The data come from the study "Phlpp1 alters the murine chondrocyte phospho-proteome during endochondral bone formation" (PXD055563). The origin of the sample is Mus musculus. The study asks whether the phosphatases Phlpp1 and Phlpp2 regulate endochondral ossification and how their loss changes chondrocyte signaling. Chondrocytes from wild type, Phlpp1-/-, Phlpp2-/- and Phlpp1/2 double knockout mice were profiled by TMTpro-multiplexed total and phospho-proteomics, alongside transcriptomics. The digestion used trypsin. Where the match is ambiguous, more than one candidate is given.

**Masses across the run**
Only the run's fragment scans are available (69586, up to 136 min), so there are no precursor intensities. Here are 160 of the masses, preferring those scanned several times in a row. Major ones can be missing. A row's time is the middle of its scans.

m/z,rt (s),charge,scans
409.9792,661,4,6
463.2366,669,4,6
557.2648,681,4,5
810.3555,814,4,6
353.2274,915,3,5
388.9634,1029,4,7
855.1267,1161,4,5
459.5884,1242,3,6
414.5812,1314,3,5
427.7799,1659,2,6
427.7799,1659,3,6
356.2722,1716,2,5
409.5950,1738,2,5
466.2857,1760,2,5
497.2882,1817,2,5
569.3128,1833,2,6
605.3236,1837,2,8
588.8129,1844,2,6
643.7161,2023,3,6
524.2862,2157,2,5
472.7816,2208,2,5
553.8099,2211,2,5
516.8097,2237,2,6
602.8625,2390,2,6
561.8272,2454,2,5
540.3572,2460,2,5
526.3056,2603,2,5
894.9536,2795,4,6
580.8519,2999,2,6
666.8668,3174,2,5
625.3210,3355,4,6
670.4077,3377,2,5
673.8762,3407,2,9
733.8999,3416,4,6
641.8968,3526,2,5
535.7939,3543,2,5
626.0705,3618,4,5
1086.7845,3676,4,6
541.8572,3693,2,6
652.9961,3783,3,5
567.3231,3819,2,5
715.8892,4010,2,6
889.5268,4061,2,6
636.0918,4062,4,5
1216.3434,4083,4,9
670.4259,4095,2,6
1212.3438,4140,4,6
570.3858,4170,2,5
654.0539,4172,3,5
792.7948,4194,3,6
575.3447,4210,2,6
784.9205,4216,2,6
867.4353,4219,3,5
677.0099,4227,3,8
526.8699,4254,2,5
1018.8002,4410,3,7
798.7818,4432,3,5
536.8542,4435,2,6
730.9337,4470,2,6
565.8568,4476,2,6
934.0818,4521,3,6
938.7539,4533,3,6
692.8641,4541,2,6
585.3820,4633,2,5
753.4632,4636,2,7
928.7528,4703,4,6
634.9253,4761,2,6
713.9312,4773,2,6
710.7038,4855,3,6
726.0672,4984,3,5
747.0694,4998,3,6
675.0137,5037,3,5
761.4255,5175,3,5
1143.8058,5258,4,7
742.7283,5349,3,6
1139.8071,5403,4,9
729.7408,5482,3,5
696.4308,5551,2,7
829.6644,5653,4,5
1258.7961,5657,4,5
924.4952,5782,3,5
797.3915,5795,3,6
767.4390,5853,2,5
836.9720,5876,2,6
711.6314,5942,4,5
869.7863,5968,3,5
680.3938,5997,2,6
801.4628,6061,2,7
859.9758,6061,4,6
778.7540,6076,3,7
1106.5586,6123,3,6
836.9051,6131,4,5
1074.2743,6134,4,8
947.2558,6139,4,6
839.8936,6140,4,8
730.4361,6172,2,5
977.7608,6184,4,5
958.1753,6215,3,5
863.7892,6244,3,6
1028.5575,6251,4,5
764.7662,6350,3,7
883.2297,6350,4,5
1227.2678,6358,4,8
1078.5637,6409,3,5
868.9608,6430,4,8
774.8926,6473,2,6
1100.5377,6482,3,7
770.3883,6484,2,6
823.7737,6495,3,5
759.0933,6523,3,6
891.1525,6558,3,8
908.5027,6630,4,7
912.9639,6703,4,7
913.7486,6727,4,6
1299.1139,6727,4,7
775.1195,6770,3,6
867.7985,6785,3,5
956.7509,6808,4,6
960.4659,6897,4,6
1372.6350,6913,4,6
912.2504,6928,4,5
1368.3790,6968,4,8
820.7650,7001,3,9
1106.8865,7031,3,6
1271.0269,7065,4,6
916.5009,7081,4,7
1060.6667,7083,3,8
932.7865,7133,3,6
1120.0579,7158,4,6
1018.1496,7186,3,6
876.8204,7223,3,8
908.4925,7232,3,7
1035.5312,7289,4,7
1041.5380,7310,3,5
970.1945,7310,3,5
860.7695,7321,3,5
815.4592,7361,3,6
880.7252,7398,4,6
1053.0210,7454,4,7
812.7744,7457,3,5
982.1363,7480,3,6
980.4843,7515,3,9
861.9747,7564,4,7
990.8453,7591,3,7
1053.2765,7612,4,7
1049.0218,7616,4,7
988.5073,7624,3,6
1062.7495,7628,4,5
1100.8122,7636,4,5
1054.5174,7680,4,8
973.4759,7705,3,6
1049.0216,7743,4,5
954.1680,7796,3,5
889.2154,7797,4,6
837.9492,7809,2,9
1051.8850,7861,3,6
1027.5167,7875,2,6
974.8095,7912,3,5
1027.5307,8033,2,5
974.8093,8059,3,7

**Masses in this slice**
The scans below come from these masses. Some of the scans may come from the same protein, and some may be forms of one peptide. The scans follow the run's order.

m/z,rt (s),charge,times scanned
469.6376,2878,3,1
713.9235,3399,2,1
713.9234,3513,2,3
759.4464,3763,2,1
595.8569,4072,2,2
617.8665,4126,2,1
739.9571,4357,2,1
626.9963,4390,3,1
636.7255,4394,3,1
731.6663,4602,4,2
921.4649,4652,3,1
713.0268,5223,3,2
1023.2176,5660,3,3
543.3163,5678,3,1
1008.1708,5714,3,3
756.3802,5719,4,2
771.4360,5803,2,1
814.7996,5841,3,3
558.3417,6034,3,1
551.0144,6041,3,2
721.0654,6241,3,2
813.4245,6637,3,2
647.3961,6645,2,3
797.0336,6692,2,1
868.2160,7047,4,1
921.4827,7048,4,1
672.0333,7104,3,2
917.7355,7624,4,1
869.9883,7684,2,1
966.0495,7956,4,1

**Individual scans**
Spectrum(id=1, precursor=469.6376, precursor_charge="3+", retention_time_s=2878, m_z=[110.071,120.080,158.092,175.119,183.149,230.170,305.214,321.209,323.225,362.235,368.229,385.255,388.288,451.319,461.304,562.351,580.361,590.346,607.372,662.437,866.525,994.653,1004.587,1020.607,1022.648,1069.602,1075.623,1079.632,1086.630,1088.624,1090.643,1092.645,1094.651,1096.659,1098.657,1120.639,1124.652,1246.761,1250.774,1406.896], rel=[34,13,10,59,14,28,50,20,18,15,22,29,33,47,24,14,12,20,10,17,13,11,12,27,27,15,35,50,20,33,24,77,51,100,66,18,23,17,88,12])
Interpreted peaks: y1 +R at 175.119, y3 +PL at 385.255, b1 +[TMTpro]-G at 362.235, b2 +V at 461.304, b3 +E at 590.346, b4 +K[TMTpro] at 1022.648, y1-NH3 at 158.092, y3-NH3 at 368.229, a3 at 562.351, a4 at 994.653, precursor at 1406.896, tag ion at 305.214
Call: [TMTpro]-GVEK[TMTpro]PLR, 98%
Source protein: Insulin-like growth factor-binding protein 4 (Igfbp4, P47879)

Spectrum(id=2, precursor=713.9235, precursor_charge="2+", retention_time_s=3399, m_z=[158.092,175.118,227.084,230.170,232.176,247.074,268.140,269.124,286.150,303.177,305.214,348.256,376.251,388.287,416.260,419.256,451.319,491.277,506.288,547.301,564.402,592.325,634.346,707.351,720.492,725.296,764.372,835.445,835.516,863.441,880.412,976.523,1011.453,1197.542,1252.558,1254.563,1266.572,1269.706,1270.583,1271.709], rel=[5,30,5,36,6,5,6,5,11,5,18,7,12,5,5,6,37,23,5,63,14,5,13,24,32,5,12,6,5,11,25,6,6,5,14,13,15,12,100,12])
Interpreted peaks: y1 +K[TMTpro] at 451.319, y2 +I at 564.402, y4 +GV at 720.492, y5 +N[Deamidated] at 835.516, b1 +[TMTpro]-A at 376.251, b2 +D at 491.277, b3 +T at 592.325, b4 +N[Deamidated] at 707.351, b5 +G at 764.372, b6 +V at 863.441, b7 +I at 976.523, a1 at 348.256, a6 at 835.445, tag ion at 305.214
Call: [TMTpro]-ADTN[Deamidated]GVIK[TMTpro], 99%
Source protein: ATP-dependent RNA helicase DDX19A (Ddx19a, Q61655)

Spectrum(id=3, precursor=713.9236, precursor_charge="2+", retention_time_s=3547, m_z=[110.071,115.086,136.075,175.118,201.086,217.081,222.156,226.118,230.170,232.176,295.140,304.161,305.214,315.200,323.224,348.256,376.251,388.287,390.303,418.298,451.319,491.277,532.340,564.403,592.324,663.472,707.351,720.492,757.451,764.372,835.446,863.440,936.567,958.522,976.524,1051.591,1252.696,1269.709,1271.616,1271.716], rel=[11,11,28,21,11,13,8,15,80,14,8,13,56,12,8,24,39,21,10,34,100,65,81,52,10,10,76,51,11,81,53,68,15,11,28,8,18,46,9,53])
The same precursor as scan 2, but 2 min later. The peaks in common include that scan's b3, b4, b5, b6, b7, y1, y2 and y4.
Interpreted peaks: y1 +K[TMTpro] at 451.319, y2 +I at 564.403, y3 +V at 663.472, y4 +G at 720.492, y6 +TN[Deamidated] at 936.567, y7 +D at 1051.591, b1 +[TMTpro]-A at 376.251, b2 +D at 491.277, b3 +T at 592.324, b4 +N[Deamidated] at 707.351, b5 +G at 764.372, b6 +V at 863.440, b7 +I at 976.524, b7-H2O at 958.522, a1 at 348.256, a6 at 835.446, internal DT at 217.081, tag ion at 305.214
Call: [TMTpro]-ADTN[Deamidated]GVIK[TMTpro], 99%
Source protein: ATP-dependent RNA helicase DDX19A (Ddx19a, Q61655)

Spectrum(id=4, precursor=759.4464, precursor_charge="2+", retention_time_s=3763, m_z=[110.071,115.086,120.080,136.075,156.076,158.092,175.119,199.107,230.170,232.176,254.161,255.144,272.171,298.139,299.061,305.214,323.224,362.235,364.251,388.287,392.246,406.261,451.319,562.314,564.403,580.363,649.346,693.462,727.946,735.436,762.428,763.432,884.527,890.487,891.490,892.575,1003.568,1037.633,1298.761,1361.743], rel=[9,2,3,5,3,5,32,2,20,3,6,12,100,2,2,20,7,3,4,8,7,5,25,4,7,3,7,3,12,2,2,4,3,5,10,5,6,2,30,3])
Interpreted peaks: y1 +K[TMTpro] at 451.319, y2 +I at 564.403, y5 +SLQ at 892.575, b1 +[TMTpro]-S at 392.246, b3-CH4SO at 562.314, b4-CH4SO at 649.346, b5-CH4SO at 762.428, b6-CH4SO at 890.487, b7-CH4SO at 1003.568, a1 at 364.251, tag ion at 305.214
Call: [TMTpro]-SM[Oxidation]SSLQIK[TMTpro], 90%
Source protein: ATP-dependent RNA helicase DDX19A (Ddx19a, Q61655)

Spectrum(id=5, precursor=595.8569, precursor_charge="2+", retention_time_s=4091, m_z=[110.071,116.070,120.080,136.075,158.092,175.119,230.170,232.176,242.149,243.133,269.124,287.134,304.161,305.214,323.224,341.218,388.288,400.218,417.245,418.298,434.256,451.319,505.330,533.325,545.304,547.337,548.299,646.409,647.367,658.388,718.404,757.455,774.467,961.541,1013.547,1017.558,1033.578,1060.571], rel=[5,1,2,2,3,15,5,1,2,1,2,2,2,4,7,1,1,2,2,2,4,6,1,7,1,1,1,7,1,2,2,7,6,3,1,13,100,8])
Interpreted peaks: y1 +R at 175.119, y2 +E at 304.161, y3 +L at 417.245, y4 +Q at 545.304, y5 +L at 658.388, y6 +V at 757.455, b1 +[TMTpro]-E at 434.256, b2 +V at 533.325, b3 +L at 646.409, b4 +Q at 774.467, y1-NH3 at 158.092, y2-NH3 at 287.134, y3-NH3 at 400.218, a2 at 505.330, internal VLQ at 341.218, tag ion at 305.214
Call: [TMTpro]-EVLQLER, 99%
Source protein: Netrin receptor UNC5C (Unc5c, O08747)

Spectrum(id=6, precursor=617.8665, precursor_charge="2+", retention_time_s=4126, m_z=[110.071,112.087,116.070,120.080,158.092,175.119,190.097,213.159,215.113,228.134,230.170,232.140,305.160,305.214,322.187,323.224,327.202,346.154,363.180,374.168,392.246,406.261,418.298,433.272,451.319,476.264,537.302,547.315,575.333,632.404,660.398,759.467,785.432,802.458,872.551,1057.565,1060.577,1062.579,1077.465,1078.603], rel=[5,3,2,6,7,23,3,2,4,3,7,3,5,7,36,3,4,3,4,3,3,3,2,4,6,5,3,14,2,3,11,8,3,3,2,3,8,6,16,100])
Interpreted peaks: y1 +R at 175.119, y2 +G at 232.140, y3 +M at 363.180, y4 +I at 476.264, y5 +V at 575.333, y7 +NL at 802.458, b1 +[TMTpro]-Q at 433.272, b2 +N at 547.315, b3 +L at 660.398, b4 +V at 759.467, b5 +I at 872.551, y1-NH3 at 158.092, y2-NH3 at 215.113, y3-NH3 at 346.154, y7-NH3 at 785.432, a3 at 632.404, internal NLV at 327.202, R-NH3 immonium at 112.087, tag ion at 305.214
Call: [TMTpro]-QNLVIMGR, 99%
Source protein: Dihydrofolate reductase (Dhfr, P00375)

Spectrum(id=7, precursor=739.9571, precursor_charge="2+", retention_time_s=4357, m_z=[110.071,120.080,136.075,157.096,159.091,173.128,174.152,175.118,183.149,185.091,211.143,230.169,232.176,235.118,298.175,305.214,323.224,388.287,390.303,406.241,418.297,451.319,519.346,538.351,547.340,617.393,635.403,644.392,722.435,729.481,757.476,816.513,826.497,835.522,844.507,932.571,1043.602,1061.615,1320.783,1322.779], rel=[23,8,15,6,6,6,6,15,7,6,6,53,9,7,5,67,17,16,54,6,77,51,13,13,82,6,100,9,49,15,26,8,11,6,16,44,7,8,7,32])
Interpreted peaks: y1 +K[TMTpro] at 451.319, y2 +S at 538.351, y3 +P at 635.403, y4 +S at 722.435, y5 +L at 835.522, y6 +P at 932.571, y7 +E at 1061.615, b1 +[TMTpro]-I at 418.297, b2 +E at 547.340, b3 +P at 644.392, b4 +L at 757.476, b5 +S at 844.507, y3-H2O at 617.393, y7-H2O at 1043.602, b5-H2O at 826.497, a1 at 390.303, a2 at 519.346, a4 at 729.481, a5 at 816.513, internal SP-CO at 157.096, internal PL-CO at 183.149, internal SP at 185.091, internal PL at 211.143, internal PLS at 298.175, tag ion at 305.214
Call: [TMTpro]-IEPLSPSK[TMTpro], 99%
Source protein: FXYD domain-containing ion transport regulator 5 (Fxyd5, P97808)

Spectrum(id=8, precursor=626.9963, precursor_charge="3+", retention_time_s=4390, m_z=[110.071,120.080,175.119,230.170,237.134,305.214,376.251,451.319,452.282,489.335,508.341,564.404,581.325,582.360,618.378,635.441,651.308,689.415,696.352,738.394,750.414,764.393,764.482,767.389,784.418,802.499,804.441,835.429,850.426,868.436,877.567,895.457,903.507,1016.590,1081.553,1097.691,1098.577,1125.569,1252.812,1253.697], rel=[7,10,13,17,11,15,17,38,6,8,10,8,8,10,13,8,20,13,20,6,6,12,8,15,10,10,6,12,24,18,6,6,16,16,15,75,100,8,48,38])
Interpreted peaks: y1 +K[TMTpro] at 451.319, y2 +M at 582.360, y4 +SD at 784.418, b1 +[TMTpro]-F at 452.282, b2 +E at 581.325, b3 +D at 696.352, b4 +A at 767.389, b5 +T at 868.436, y5-NH3 at 895.457, b5-H2O at 850.426, F immonium at 120.080, tag ion at 305.214
Call: [TMTpro]-FEDATVQSDMK[TMTpro], 99%
Source protein: Heat shock-related 70 kDa protein 2 (Hspa2, P17156)

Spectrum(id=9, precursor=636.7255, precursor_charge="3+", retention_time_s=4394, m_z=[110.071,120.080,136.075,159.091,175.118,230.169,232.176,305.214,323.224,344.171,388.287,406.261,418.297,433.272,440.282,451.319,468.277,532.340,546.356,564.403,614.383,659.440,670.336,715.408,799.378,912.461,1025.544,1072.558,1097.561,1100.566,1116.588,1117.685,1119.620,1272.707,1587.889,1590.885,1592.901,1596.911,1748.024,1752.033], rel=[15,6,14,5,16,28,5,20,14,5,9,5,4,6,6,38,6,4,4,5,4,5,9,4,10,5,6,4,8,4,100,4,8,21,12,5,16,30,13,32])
Interpreted peaks: y1 +K[TMTpro] at 451.319, b1 +[TMTpro]-Y at 468.277, b3 +SD at 670.336, b4 +E at 799.378, b5 +L at 912.461, b6 +L at 1025.544, a1 at 440.282, Y immonium at 136.075, tag ion at 305.214
Call: [TMTpro]-YSDELLK[TMTpro]K[TMTpro], 99%
Source protein: Queuosine 5'-phosphate N-glycosylase/hydrolase (QNG1, G3X8U3)

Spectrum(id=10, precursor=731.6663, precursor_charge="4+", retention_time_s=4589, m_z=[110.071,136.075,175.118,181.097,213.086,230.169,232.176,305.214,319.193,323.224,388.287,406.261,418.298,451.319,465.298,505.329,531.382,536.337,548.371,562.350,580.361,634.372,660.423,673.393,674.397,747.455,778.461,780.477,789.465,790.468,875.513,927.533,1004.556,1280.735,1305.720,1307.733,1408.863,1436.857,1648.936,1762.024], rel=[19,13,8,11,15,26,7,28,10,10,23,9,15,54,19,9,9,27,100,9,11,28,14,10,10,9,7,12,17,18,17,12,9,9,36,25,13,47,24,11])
Interpreted peaks: y1 +K[TMTpro] at 451.319, y2 +P at 548.371, y4 +TE at 778.461, b1 +[TMTpro]-T at 406.261, b2 +V at 505.329, b3 +E at 634.372, b4 +L at 747.455, b5 +Q at 875.513, b6 +E at 1004.556, b7 +K[TMTpro] at 1436.857, b9 +PD at 1648.936, b10 +L at 1762.024, a7 at 1408.863, internal PD at 213.086, internal EK[TMTpro] at 562.350, tag ion at 305.214
Call: [TMTpro]-TVELQEK[TMTpro]PDLAESPTEPK[TMTpro], 99%
Source protein: Ribosomal RNA-processing protein 7 homolog A (Rrp7a, Q9D1C9)

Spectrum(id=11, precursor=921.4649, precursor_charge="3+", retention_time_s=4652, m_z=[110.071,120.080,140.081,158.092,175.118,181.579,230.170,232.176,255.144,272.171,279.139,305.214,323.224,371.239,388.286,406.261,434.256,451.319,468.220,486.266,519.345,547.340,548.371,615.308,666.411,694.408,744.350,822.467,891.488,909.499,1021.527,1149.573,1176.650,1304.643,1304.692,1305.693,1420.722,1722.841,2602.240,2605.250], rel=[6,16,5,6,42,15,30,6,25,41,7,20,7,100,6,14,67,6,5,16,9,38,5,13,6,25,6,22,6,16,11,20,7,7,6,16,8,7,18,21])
Interpreted peaks: y1 +R at 175.118, y2 +P at 272.171, y3 +V at 371.239, y4 +D at 486.266, y5 +E at 615.308, y6 +E at 744.350, y7 +K[TMTpro] at 1176.650, y8 +E at 1305.693, y9 +D at 1420.722, y12 +SNT at 1722.841, b1 +[TMTpro]-E at 434.256, b2 +I at 547.340, b3 +F at 694.408, b4 +Q at 822.467, b5 +S at 909.499, y1-NH3 at 158.092, y2-NH3 at 255.144, b5-H2O at 891.488, a1 at 406.261, a2 at 519.345, a3 at 666.411, F immonium at 120.080, tag ion at 305.214
Call: [TMTpro]-EIFQSMSNTDEK[TMTpro]EEDVPR, 99%
Source protein: Nucleolar protein 8 (Nol8, Q3UHX0)

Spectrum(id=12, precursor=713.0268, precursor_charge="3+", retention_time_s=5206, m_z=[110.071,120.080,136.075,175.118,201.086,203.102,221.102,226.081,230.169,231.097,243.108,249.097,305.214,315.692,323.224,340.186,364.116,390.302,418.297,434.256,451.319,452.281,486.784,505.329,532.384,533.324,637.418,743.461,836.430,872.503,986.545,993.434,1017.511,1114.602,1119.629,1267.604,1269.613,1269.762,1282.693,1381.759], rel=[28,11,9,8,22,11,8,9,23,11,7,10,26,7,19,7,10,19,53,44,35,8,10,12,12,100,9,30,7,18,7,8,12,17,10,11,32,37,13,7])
Interpreted peaks: b1 +[TMTpro]-E at 434.256, b2 +V at 533.324, b4 +PL at 743.461, b5 +E at 872.503, b6 +N at 986.545, b7 +Q at 1114.602, y2-H2O at 201.086, a2 at 505.329, internal PLE at 340.186, internal SM[Oxidation]E at 364.116, tag ion at 305.214
Call: [TMTpro]-EVPLENQLQSM[Oxidation]EVTEA, 90%
Source protein: Serine--tRNA ligase, cytoplasmic (Sars1, P26638)

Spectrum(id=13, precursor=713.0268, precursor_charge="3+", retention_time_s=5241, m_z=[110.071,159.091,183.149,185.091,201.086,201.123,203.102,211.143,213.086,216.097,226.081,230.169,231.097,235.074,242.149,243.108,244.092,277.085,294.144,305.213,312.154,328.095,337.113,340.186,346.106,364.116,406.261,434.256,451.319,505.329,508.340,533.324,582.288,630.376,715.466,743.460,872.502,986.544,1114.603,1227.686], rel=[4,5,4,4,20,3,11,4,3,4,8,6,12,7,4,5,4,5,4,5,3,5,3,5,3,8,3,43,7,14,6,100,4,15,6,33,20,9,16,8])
The same precursor as scan 12. Recurring here: scan 12's b1, b2, b4, b5, b6 and b7.
Interpreted peaks: b1 +[TMTpro]-E at 434.256, b2 +V at 533.324, b3 +P at 630.376, b4 +L at 743.460, b5 +E at 872.502, b6 +N at 986.544, b7 +Q at 1114.603, b8 +L at 1227.686, y2-H2O at 201.086, a1 at 406.261, a2 at 505.329, a4 at 715.466, internal PL-CO at 183.149, internal VT at 201.123, internal TE-CO at 203.102, internal PL at 211.143, internal TE-H2O at 213.086, internal QS at 216.097, internal EN-H2O at 226.081, internal TE at 231.097, internal SM[Oxidation] at 235.074, internal QL at 242.149, internal NQ at 243.108, internal EN at 244.092, internal M[Oxidation]E at 277.085, internal PLE at 340.186, internal SM[Oxidation]E-H2O at 346.106, internal SM[Oxidation]E at 364.116, internal PLENQ at 582.288, tag ion at 305.213
Call: [TMTpro]-EVPLENQLQSM[Oxidation]EVTEA, 99%
Source protein: Serine--tRNA ligase, cytoplasmic (Sars1, P26638)

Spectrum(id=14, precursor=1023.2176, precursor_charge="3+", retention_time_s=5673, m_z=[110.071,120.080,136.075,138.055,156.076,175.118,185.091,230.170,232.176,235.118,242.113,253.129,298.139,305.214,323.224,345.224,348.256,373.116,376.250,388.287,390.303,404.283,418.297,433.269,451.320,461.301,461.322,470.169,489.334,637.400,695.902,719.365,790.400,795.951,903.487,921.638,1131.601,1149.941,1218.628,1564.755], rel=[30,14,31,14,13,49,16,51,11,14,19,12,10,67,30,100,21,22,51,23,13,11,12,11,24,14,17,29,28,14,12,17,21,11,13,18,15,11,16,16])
Interpreted peaks: y1 +R at 175.118, y3 +GI at 345.224, y7 at 719.365, y8 +A at 790.400, y9 +I at 903.487, y11 +VE at 1131.601, y12 +S at 1218.628, y15 +SMQ at 1564.755, b1 +[TMTpro]-A at 376.250, b2 +L at 489.334, b3 +K[TMTpro] at 921.638, b3^2 at 461.322, b7^2 at 695.902, a1 at 348.256, internal PC[Carbamidomethyl]D at 373.116, internal PPC[Carbamidomethyl]D at 470.169, tag ion at 305.214
Call: [TMTpro]-ALK[TMTpro]PPC[Carbamidomethyl]DLSMQSVEIAGTTDGIR, 99%
Source protein: Long-chain-fatty-acid--CoA ligase 1 (Acsl1, P41216)

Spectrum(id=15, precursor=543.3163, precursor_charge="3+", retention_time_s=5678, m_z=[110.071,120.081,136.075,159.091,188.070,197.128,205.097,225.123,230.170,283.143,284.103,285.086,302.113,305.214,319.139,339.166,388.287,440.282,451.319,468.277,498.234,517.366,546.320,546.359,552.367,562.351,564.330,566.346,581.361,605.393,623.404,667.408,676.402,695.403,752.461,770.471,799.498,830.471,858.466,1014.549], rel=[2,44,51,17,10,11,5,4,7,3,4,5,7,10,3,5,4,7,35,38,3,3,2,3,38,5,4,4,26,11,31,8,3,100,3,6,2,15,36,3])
Interpreted peaks: y1 +K[TMTpro] at 451.319, y2 +T at 552.367, y3 +A at 623.404, y4 +F at 770.471, b1 +[TMTpro]-Y at 468.277, b2 +L at 581.361, b3 +N at 695.403, b4 +Y at 858.466, y3-H2O at 605.393, y4-H2O at 752.461, a1 at 440.282, a3 at 667.408, a4 at 830.471, F immonium at 120.081, Y immonium at 136.075, tag ion at 305.214
Call: [TMTpro]-YLNYFATK[TMTpro], 99%
Source protein: Netrin receptor UNC5C (Unc5c, O08747) (or a close relative)

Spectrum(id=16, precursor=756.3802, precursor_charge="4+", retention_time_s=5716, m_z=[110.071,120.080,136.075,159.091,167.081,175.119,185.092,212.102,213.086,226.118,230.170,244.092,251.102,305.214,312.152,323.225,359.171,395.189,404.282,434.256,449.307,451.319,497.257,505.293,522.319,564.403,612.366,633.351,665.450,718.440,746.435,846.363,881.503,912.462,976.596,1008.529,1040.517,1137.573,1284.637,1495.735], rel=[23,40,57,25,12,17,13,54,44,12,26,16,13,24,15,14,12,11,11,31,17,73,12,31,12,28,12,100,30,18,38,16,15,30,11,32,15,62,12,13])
Interpreted peaks: y1 +R at 175.119, y5 at 497.257, y9 at 912.462, y10 +Q at 1040.517, y11 +P at 1137.573, y12 +F at 1284.637, y14 +PN at 1495.735, b1 +[TMTpro]-E at 434.256, b2 +A at 505.293, b3 +Q at 633.351, b4 +I at 746.435, b6 +FD at 1008.529, a4 at 718.440, internal PN at 212.102, internal PQ at 226.118, internal NE at 244.092, internal PNF at 359.171, H immonium at 110.071, F immonium at 120.080, Y immonium at 136.075, tag ion at 305.214
Call: [TMTpro]-EAQIFDYNEIPNFPQSTVQGHAGR, 99%
Source protein: Purine nucleoside phosphorylase (Pnp, P23492)

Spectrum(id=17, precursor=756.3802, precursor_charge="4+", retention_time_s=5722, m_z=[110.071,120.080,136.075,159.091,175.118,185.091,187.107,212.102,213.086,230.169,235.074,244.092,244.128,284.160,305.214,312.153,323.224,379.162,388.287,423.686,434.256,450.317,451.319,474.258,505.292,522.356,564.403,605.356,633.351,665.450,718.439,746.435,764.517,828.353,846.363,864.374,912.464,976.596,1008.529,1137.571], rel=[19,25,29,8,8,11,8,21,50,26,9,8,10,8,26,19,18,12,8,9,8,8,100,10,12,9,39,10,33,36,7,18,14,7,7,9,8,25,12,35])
Same precursor as scan 16 and at about the same time. Shared peaks include scan 16's b1, b2, b3, b4, b6, y1, y9 and y11.
Interpreted peaks: y1 +R at 175.118, y9 at 912.464, y11 +PQ at 1137.571, b1 +[TMTpro]-E at 434.256, b2 +A at 505.292, b3 +Q at 633.351, b4 +I at 746.435, b6 +FD at 1008.529, a3 at 605.356, a4 at 718.439, H immonium at 110.071, F immonium at 120.080, Y immonium at 136.075, tag ion at 305.214
Call: [TMTpro]-EAQIFDYNEIPNFPQSTVQGHAGR, 90%
Source protein: Purine nucleoside phosphorylase (Pnp, P23492)

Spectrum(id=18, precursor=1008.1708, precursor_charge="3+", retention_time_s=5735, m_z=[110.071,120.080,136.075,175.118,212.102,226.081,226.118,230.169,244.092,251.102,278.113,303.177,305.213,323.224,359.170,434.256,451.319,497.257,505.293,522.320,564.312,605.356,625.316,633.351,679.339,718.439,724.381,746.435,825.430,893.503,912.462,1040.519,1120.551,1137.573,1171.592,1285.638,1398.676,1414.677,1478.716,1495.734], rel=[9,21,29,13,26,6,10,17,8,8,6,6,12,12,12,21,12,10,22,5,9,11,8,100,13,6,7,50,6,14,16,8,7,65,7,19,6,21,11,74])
Same neutral mass as scan 16, at another charge and at about the same time. The peaks in common include that scan's b3, b4, y1, y5, y9, y10, y11 and y14.
Interpreted peaks: y1 +R at 175.118, y3 +AG at 303.177, y5 +GH at 497.257, y6 +Q at 625.316, y7 +V at 724.381, y8 +T at 825.430, y9 +S at 912.462, y10 +Q at 1040.519, y11 +P at 1137.573, y13 +NF at 1398.676, y14 +P at 1495.734, b1 +[TMTpro]-E at 434.256, b2 +A at 505.293, b3 +Q at 633.351, b4 +I at 746.435, b5 +F at 893.503, b7 +DY at 1171.592, b8 +N at 1285.638, b9 +E at 1414.677, y11-NH3 at 1120.551, y14-NH3 at 1478.716, a3 at 605.356, a4 at 718.439, internal PN at 212.102, internal NE-H2O at 226.081, internal PQ at 226.118, internal NE at 244.092, internal YN at 278.113, internal PNF at 359.170, H immonium at 110.071, F immonium at 120.080, Y immonium at 136.075, tag ion at 305.213
Call: [TMTpro]-EAQIFDYNEIPNFPQSTVQGHAGR, 99%
Source protein: Purine nucleoside phosphorylase (Pnp, P23492)

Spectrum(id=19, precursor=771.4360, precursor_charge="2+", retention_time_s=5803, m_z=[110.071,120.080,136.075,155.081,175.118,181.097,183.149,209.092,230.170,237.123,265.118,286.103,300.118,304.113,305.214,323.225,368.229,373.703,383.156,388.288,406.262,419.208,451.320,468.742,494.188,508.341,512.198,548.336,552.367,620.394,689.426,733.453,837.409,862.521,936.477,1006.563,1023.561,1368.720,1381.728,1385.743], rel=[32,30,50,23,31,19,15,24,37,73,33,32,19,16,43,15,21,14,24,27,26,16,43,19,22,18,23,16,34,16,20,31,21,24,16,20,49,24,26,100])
Interpreted peaks: y1 +R at 175.118, y8 at 1023.561, y3-NH3 at 368.229, F immonium at 120.080, Y immonium at 136.075, tag ion at 305.214
Call: [TMTpro]-VDTYVQFPLR, 60%
Source protein: Ubiquitin carboxyl-terminal hydrolase 3 (Usp3, Q91W36), if the peptide is right

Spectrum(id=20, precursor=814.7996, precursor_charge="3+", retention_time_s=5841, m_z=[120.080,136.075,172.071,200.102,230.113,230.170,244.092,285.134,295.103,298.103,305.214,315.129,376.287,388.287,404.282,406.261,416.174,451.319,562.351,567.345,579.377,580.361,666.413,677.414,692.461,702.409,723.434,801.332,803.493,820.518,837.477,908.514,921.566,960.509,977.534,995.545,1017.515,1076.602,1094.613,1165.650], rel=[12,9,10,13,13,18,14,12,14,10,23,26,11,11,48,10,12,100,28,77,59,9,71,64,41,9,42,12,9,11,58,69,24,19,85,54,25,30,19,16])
Interpreted peaks: y1 +K[TMTpro] at 451.319, y2 +Q at 579.377, y3 +L at 692.461, y4 +Q at 820.518, y5 +T at 921.566, b1 +[TMTpro]-V at 404.282, b2 +Y at 567.345, b3 +V at 666.413, b4 +G at 723.434, b5 +N at 837.477, b6 +A at 908.514, b7 +S at 995.545, b8 +V at 1094.613, b9 +A at 1165.650, y2-NH3 at 562.351, y4-NH3 at 803.493, b7-H2O at 977.534, b8-H2O at 1076.602, a1 at 376.287, internal GN at 172.071, internal AQ at 200.102, internal TQ at 230.113, internal QD at 244.092, internal AQD at 315.129, Y immonium at 136.075, tag ion at 305.214
Call: [TMTpro]-VYVGNASVAQDITQLQK[TMTpro], 99%
Source protein: Dual specificity protein phosphatase 3 (Dusp3, Q9D7X3)

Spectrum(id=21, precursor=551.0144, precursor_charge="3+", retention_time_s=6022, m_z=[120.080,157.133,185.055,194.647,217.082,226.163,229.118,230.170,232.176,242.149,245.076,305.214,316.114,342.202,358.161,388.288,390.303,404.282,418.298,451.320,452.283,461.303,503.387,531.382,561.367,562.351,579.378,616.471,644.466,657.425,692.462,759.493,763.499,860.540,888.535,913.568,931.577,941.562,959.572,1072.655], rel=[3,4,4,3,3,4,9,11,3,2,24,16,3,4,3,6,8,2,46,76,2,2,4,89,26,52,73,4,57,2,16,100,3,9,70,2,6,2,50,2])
Interpreted peaks: y1 +K[TMTpro] at 451.320, y1^2 at 226.163, y2 +Q at 579.378, y3 +I at 692.462, y4 +A at 763.499, b1 +[TMTpro]-L at 418.298, b2 +L at 531.382, b3 +I at 644.466, b4 +D at 759.493, b5 +E at 888.535, b6 +A at 959.572, b7 +I at 1072.655, y2-H2O at 561.367, y2-NH3 at 562.351, b6-H2O at 941.562, a1 at 390.303, a2 at 503.387, a3 at 616.471, a5 at 860.540, a6 at 931.577, internal DE-CO at 217.082, internal ID at 229.118, internal IQ at 242.149, internal DE at 245.076, internal DEA at 316.114, internal LID at 342.202, internal IDE at 358.161, tag ion at 305.214
Call: [TMTpro]-LLIDEAIQK[TMTpro], 99%
Source protein: Serine--tRNA ligase, cytoplasmic (Sars1, P26638)

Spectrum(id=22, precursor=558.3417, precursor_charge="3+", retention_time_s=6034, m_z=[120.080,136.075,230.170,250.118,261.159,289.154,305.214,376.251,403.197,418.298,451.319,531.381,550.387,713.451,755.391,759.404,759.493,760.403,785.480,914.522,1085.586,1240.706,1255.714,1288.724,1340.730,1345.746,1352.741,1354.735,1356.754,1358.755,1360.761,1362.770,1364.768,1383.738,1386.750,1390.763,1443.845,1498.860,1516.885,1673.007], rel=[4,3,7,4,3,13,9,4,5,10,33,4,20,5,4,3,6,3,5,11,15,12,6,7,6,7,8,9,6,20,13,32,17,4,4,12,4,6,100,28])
Interpreted peaks: y1 +K[TMTpro] at 451.319, y5 at 914.522, y8 +LID at 1255.714, b1 +[TMTpro]-L at 418.298, b2 +L at 531.381, b4 +ID at 759.493, precursor at 1673.007, tag ion at 305.214
Call: [TMTpro]-LLIDEAIQK[TMTpro] and a sodium ion in place of a proton (+21.982 Da), position not fixed by the fragments, 40%
Source protein: Serine--tRNA ligase, cytoplasmic (Sars1, P26638), if the peptide is right

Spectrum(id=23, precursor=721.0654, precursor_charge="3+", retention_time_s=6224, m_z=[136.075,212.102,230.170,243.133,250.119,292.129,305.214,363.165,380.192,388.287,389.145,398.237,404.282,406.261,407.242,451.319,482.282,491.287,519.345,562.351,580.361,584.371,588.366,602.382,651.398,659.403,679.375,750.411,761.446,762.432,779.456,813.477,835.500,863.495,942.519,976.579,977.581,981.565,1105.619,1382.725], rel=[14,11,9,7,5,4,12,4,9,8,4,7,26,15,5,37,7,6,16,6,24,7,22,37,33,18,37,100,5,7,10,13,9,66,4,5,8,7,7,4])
Interpreted peaks: y1 +K[TMTpro] at 451.319, y2 +E at 580.361, y3 +A at 651.398, y4 +Q at 779.456, y5 +Y at 942.519, b1 +[TMTpro]-T at 406.261, b2 +I at 519.345, b3 +C[Carbamidomethyl] at 679.375, b4 +A at 750.411, b5 +I at 863.495, b6 +L at 976.579, b7 +E at 1105.619, b9 +NY at 1382.725, y2-H2O at 562.351, y4-H2O at 761.446, y4-NH3 at 762.432, a5 at 835.500, internal LE at 243.133, internal YQ at 292.129, internal YQA at 363.165, Y immonium at 136.075, tag ion at 305.214
Call: [TMTpro]-TIC[Carbamidomethyl]AILENYQAEK[TMTpro], 99%
Source protein: Serine--tRNA ligase, cytoplasmic (Sars1, P26638)

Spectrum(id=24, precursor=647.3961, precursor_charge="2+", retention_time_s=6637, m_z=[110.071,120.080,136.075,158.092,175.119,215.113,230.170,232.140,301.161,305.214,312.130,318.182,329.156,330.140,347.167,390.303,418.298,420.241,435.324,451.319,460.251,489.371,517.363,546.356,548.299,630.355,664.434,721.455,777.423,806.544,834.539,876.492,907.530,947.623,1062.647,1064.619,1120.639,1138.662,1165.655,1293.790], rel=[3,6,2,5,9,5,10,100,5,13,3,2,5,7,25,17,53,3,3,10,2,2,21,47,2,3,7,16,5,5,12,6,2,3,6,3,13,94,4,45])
Interpreted peaks: y1 +R at 175.119, y2 +G at 232.140, y3 +N[Deamidated] at 347.167, y4 +L at 460.251, y6 +GL at 630.355, y7 +F at 777.423, y8 +V at 876.492, b1 +[TMTpro]-L at 418.298, b2 +V at 517.363, b3 +F at 664.434, b4 +G at 721.455, b5 +L at 834.539, b6 +L at 947.623, b7 +N[Deamidated] at 1062.647, y1-NH3 at 158.092, y2-NH3 at 215.113, y3-H2O at 329.156, y3-NH3 at 330.140, a1 at 390.303, a2 at 489.371, a5 at 806.544, precursor at 1293.790, internal FGL at 318.182, F immonium at 120.080, tag ion at 305.214
Call: [TMTpro]-LVFGLLN[Deamidated]GR, 99%
Source protein: Purine nucleoside phosphorylase (Pnp, P23492)

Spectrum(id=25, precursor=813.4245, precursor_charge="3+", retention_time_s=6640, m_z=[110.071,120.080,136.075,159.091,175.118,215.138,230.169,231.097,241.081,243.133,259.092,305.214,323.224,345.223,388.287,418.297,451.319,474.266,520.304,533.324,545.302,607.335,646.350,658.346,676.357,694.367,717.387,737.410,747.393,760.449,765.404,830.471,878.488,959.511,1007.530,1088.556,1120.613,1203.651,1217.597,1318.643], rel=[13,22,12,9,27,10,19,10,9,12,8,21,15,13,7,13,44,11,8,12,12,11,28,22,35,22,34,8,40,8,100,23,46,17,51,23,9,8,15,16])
Interpreted peaks: y1 +R at 175.118, y3 +AV at 345.223, y4 +E at 474.266, y5 +A at 545.302, y6 +T at 646.350, y7 +A at 717.387, y8 +L at 830.471, y9 +E at 959.511, y10 +E at 1088.556, y11 +E at 1217.597, y12 +T at 1318.643, b3 +[TMTpro]-GSA at 520.304, b4 +S at 607.335, b5 +S at 694.367, b6 +A at 765.404, b7 +L at 878.488, b8 +E at 1007.530, b9 +L at 1120.613, b5-H2O at 676.357, b6-H2O at 747.393, b10-H2O at 1203.651, a6 at 737.410, internal LT at 215.138, internal TE at 231.097, internal EE-H2O at 241.081, internal LE at 243.133, internal EE at 259.092, tag ion at 305.214
Call: [TMTpro]-GSASSALELTEEELATAEAVR, 99%
Source protein: Cytosolic 10-formyltetrahydrofolate dehydrogenase (Aldh1l1, Q8R0Y6)

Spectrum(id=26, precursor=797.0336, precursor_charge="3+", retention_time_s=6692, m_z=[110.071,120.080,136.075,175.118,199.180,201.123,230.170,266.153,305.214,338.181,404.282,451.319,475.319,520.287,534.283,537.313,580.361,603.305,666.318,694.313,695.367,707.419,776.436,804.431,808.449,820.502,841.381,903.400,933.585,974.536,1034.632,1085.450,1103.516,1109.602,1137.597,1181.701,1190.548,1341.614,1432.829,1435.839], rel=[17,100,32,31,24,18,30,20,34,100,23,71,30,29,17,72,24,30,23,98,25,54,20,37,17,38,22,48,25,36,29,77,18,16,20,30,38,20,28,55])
Interpreted peaks: y1 +R at 175.118, y2 +Y at 338.181, y7 at 903.400, y9 +SI at 1103.516, y10 +S at 1190.548, b3 +[TMTpro]-GDG at 534.283, b4 +C[Carbamidomethyl] at 694.313, b5 +F at 841.381, b7 +ED at 1085.450, a4 at 666.318, F immonium at 120.080, Y immonium at 136.075, tag ion at 305.214
Call: [TMTpro]-GDGC[Carbamidomethyl]FEDISSITMFADYR at M+1, 99%
Source protein: Queuosine 5'-phosphate N-glycosylase/hydrolase (QNG1, G3X8U3)

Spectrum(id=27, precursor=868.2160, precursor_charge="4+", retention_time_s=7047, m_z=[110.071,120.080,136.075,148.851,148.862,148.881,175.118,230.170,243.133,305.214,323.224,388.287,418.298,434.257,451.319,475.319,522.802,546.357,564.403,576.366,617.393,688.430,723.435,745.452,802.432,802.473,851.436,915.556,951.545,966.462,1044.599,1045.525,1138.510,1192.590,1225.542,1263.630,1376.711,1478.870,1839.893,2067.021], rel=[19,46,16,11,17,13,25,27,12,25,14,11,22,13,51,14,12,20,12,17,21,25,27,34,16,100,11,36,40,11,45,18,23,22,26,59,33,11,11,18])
Interpreted peaks: y1 +R at 175.118, y10 at 1045.525, y11 +F at 1192.590, y12 +A at 1263.630, y13 +I at 1376.711, y18 at 1839.893, y21 +GGI at 2067.021, b1 +[TMTpro]-I at 418.298, b2 +Q at 546.357, b3 +A at 617.393, b4 +A at 688.430, b5 +G at 745.452, b6 +G at 802.473, b7 +I at 915.556, b8 +E at 1044.599, internal IE at 243.133, H immonium at 110.071, F immonium at 120.080, tag ion at 305.214
Call: [TMTpro]-IQAAGGIELFVGGIGPDGHIAFNEPGSSLVSR, 99%
Source protein: Glucosamine-6-phosphate deaminase 1 (Gnpda1, O88958)
Probable co-eluting peptide: [TMTpro]-AVTFIDLTTLSGDDTFSNVQR/3 at m/z 868.79, with b2 at 475.319, b3 at 576.366, b4 at 723.435, y7 at 851.436, b6 at 951.545, y8 at 966.462, y10 at 1138.510, y11 at 1225.542

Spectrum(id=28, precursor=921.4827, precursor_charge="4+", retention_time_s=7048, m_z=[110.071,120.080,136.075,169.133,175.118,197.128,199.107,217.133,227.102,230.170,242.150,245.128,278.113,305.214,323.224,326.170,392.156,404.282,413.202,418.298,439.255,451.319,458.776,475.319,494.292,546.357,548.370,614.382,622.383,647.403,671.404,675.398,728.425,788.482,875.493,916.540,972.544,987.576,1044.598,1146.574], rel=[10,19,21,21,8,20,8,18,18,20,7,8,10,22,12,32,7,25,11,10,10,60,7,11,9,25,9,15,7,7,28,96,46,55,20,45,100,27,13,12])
Interpreted peaks: y1 +K[TMTpro] at 451.319, y2 +Y at 614.382, y3 +G at 671.404, y4 +G at 728.425, y5 +F at 875.493, y6 +P at 972.544, b1 +[TMTpro]-V at 404.282, b2 +A at 475.319, b3 +A at 546.357, b4 +E at 675.398, b5 +L at 788.482, b6 +Q at 916.540, b7 +A at 987.576, b8 +G at 1044.598, a4 at 647.403, internal PV-CO at 169.133, internal PV at 197.128, internal PF-CO at 217.133, internal LQ at 242.150, internal PF at 245.128, internal NY at 278.113, internal PVE at 326.170, internal NNY at 392.156, internal SPVE at 413.202, internal PVEL at 439.255, F immonium at 120.080, Y immonium at 136.075, tag ion at 305.214
Call: [TMTpro]-VAAELQAGTC[Carbamidomethyl]YINNYNVSPVELPFGGYK[TMTpro], 99%
Source protein: 4-trimethylaminobutyraldehyde dehydrogenase (Aldh9a1, Q9JLJ2)

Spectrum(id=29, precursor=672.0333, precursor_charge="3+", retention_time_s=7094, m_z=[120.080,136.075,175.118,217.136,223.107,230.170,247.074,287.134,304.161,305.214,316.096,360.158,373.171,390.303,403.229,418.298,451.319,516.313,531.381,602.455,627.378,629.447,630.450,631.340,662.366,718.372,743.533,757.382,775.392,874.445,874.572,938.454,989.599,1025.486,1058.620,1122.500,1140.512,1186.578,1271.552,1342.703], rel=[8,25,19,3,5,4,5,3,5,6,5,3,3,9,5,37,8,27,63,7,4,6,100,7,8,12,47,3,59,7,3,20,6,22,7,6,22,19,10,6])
Interpreted peaks: y1 +R at 175.118, y2 +E at 304.161, y3 +V at 403.229, y4 +L at 516.313, y5 +D at 631.340, y6 +S at 718.372, y7 +G at 775.392, y8 +Y at 938.454, y9 +S at 1025.486, y10 +D at 1140.512, y11 +M at 1271.552, b1 +[TMTpro]-I at 418.298, b2 +I at 531.381, b3 +V at 630.450, b4 +I at 743.533, b5 +M at 874.572, b6 +D at 989.599, y2-NH3 at 287.134, y7-H2O at 757.382, y10-H2O at 1122.500, b7-H2O at 1058.620, a1 at 390.303, a3 at 602.455, internal MD at 247.074, internal IMD at 360.158, internal GSDL at 373.171, Y immonium at 136.075, tag ion at 305.214
Call: [TMTpro]-IIVIMDSYGSDLVER, 99%
Source protein: Long-chain-fatty-acid--CoA ligase 1 (Acsl1, P41216)

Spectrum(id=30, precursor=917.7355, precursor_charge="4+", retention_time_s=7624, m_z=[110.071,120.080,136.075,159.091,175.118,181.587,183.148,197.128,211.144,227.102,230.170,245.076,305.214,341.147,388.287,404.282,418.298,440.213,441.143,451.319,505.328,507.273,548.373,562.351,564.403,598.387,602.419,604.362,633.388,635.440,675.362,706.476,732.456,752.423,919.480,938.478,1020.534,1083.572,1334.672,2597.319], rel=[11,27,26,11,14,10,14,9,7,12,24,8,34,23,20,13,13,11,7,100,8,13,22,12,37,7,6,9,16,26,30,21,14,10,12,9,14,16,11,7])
Interpreted peaks: y1 +K[TMTpro] at 451.319, y2 +L at 564.403, y3 +A at 635.440, y4 +A at 706.476, b2 +K[TMTpro]E at 562.351, b3 +A at 633.388, b4 +V at 732.456, b10 at 1334.672, internal PEN at 341.147, internal VPEN at 440.213, F immonium at 120.080, tag ion at 305.214
Call: K[TMTpro]EAVGDDESVPENVLNFDDLTADALAALK[TMTpro], 70%; or [TMTpro]-KEAVGDDESVPENVLNFDDLTADALAALK[TMTpro], 15%
Too few site-determining ions to place the modification firmly.
Source protein: Serine--tRNA ligase, cytoplasmic (Sars1, P26638)

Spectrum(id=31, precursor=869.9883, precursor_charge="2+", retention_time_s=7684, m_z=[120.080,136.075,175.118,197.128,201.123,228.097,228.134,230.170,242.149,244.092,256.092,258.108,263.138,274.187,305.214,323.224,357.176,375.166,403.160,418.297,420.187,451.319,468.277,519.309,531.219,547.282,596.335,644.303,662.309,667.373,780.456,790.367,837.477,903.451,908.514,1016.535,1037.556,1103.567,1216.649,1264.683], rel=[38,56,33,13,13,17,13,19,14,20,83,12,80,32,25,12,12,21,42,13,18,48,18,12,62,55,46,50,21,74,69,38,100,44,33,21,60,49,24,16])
Interpreted peaks: y2 +PF at 263.138, b1 +[TMTpro]-Y at 468.277, b2 +Q at 596.335, b3 +A at 667.373, b4 +L at 780.456, b5 +G at 837.477, b6 +A at 908.514, b7 +E at 1037.556, b9 +LN at 1264.683, internal LN at 228.134, internal ALG at 242.149, internal GAE at 258.108, internal ELN at 357.176, F immonium at 120.080, Y immonium at 136.075, tag ion at 305.214
Call: [TMTpro]-YQALGAELNVLPF, 99%
Source protein: Cytosolic 10-formyltetrahydrofolate dehydrogenase (Aldh1l1, Q8R0Y6)

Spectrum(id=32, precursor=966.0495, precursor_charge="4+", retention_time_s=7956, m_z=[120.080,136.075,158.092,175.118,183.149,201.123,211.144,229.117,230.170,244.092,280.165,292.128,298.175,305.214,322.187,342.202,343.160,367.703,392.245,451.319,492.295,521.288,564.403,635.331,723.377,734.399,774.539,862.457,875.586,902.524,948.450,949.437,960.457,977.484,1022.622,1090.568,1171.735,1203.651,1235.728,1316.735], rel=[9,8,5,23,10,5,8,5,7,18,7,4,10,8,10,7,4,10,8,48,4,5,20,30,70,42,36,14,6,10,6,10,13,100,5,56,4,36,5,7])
Interpreted peaks: y1 +K[TMTpro] at 451.319, y2 +I at 564.403, y4 +PL at 774.539, y5 +T at 875.586, y6 +M[Oxidation] at 1022.622, y9 +GGV at 1235.728, b1 +[TMTpro]-S at 392.245, b2 +E at 521.288, b3 +N at 635.331, b4 +V at 734.399, b5 +Q at 862.457, b6 +D at 977.484, b7 +L at 1090.568, b8 +L at 1203.651, b9 +L at 1316.735, y9-CH4SO at 1171.735, b6-NH3 at 960.457, internal PL-CO at 183.149, internal VT at 201.123, internal PL at 211.144, internal DL at 229.117, internal EN at 244.092, internal VTP-H2O at 280.165, internal VTP at 298.175, internal DLL at 342.202, internal ENV at 343.160, tag ion at 305.214
Call: [TMTpro]-SENVQDLLLLDVTPLSLGIETAGGVM[Oxidation]TPLIK[TMTpro], 99%
Source protein: Heat shock-related 70 kDa protein 2 (Hspa2, P17156)

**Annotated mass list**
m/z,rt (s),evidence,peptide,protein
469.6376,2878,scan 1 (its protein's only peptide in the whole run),[TMTpro]-GVEK[TMTpro]PLR,Igfbp4 (rests on one peptide)
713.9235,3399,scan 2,[TMTpro]-ADTN[Deamidated]GVIK[TMTpro],Ddx19a
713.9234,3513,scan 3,[TMTpro]-ADTN[Deamidated]GVIK[TMTpro],Ddx19a
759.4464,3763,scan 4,[TMTpro]-SM[Oxidation]SSLQIK[TMTpro],Ddx19a
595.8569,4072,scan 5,[TMTpro]-EVLQLER,Unc5c
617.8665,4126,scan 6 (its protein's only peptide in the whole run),[TMTpro]-QNLVIMGR,Dhfr (rests on one peptide)
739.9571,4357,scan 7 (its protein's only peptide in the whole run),[TMTpro]-IEPLSPSK[TMTpro],Fxyd5 (rests on one peptide)
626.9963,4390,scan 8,[TMTpro]-FEDATVQSDMK[TMTpro],Hspa2
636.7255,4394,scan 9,[TMTpro]-YSDELLK[TMTpro]K[TMTpro],QNG1
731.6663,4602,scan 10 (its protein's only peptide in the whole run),[TMTpro]-TVELQEK[TMTpro]PDLAESPTEPK[TMTpro],Rrp7a (rests on one peptide)
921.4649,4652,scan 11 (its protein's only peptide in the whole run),[TMTpro]-EIFQSMSNTDEK[TMTpro]EEDVPR,Nol8 (rests on one peptide)
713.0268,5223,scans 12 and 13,[TMTpro]-EVPLENQLQSM[Oxidation]EVTEA,Sars1
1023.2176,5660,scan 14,[TMTpro]-ALK[TMTpro]PPC[Carbamidomethyl]DLSMQSVEIAGTTDGIR,Acsl1
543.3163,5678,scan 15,[TMTpro]-YLNYFATK[TMTpro],Unc5c (or a close relative)
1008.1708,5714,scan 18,[TMTpro]-EAQIFDYNEIPNFPQSTVQGHAGR,Pnp
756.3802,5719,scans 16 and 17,[TMTpro]-EAQIFDYNEIPNFPQSTVQGHAGR,Pnp
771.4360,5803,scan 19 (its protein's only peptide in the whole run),[TMTpro]-VDTYVQFPLR (uncertain),"Usp3, if the peptide is right (rests on one peptide)"
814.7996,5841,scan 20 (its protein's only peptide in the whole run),[TMTpro]-VYVGNASVAQDITQLQK[TMTpro],Dusp3 (rests on one peptide)
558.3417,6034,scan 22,"[TMTpro]-LLIDEAIQK[TMTpro] plus a sodium ion in place of a proton (+21.982 Da), site not determined (only a guess)","Sars1, if the peptide is right"
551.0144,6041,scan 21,[TMTpro]-LLIDEAIQK[TMTpro],Sars1
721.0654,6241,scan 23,[TMTpro]-TIC[Carbamidomethyl]AILENYQAEK[TMTpro],Sars1
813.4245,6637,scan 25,[TMTpro]-GSASSALELTEEELATAEAVR,Aldh1l1
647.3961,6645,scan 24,[TMTpro]-LVFGLLN[Deamidated]GR,Pnp
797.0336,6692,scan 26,[TMTpro]-GDGC[Carbamidomethyl]FEDISSITMFADYR at M+1,QNG1
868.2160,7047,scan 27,[TMTpro]-IQAAGGIELFVGGIGPDGHIAFNEPGSSLVSR,Gnpda1
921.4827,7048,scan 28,[TMTpro]-VAAELQAGTC[Carbamidomethyl]YINNYNVSPVELPFGGYK[TMTpro],Aldh9a1
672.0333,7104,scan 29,[TMTpro]-IIVIMDSYGSDLVER,Acsl1
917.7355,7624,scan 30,K[TMTpro]EAVGDDESVPENVLNFDDLTADALAALK[TMTpro] (site uncertain),Sars1
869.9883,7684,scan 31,[TMTpro]-YQALGAELNVLPF,Aldh1l1
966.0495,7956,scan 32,[TMTpro]-SENVQDLLLLDVTPLSLGIETAGGVM[Oxidation]TPLIK[TMTpro],Hspa2

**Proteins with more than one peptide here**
- Scans 2, 3 and 4: 2 peptides of ATP-dependent RNA helicase DDX19A (Ddx19a, Q61655). These scans cover residues 19-26 and 32-39 of its 478 residues.
- Scans 5 and 15: 2 peptides of Netrin receptor UNC5C (Unc5c, O08747). These scans cover residues 713-719 and 878-885 of its 931 residues. 1 of the peptides could also come from a close relative.
- Scans 8 and 32: 2 peptides of Heat shock-related 70 kDa protein 2 (Hspa2, P17156). These scans cover residues 79-89 and 388-418 of its 633 residues.
- Scans 9 and 26: 2 peptides of Queuosine 5'-phosphate N-glycosylase/hydrolase (QNG1, G3X8U3). These scans cover residues 222-239 and 252-259 of its 338 residues.
- Scans 12, 13, 21, 23 and 30: 4 peptides of Serine--tRNA ligase, cytoplasmic (Sars1, P26638). These scans cover residues 71-99, 108-116, 436-448 and 497-512 of its 512 residues. Scan 22 may belong here too.
- Scans 14 and 29: 2 peptides of Long-chain-fatty-acid--CoA ligase 1 (Acsl1, P41216). These scans cover residues 50-72 and 224-238 of its 699 residues.
- Scans 16, 17, 18 and 24: 2 peptides of Purine nucleoside phosphorylase (Pnp, P23492). These scans cover residues 44-76 of its 289 residues.
- Scans 25 and 31: 2 peptides of Cytosolic 10-formyltetrahydrofolate dehydrogenase (Aldh1l1, Q8R0Y6). These scans cover residues 73-85 and 308-328 of its 902 residues.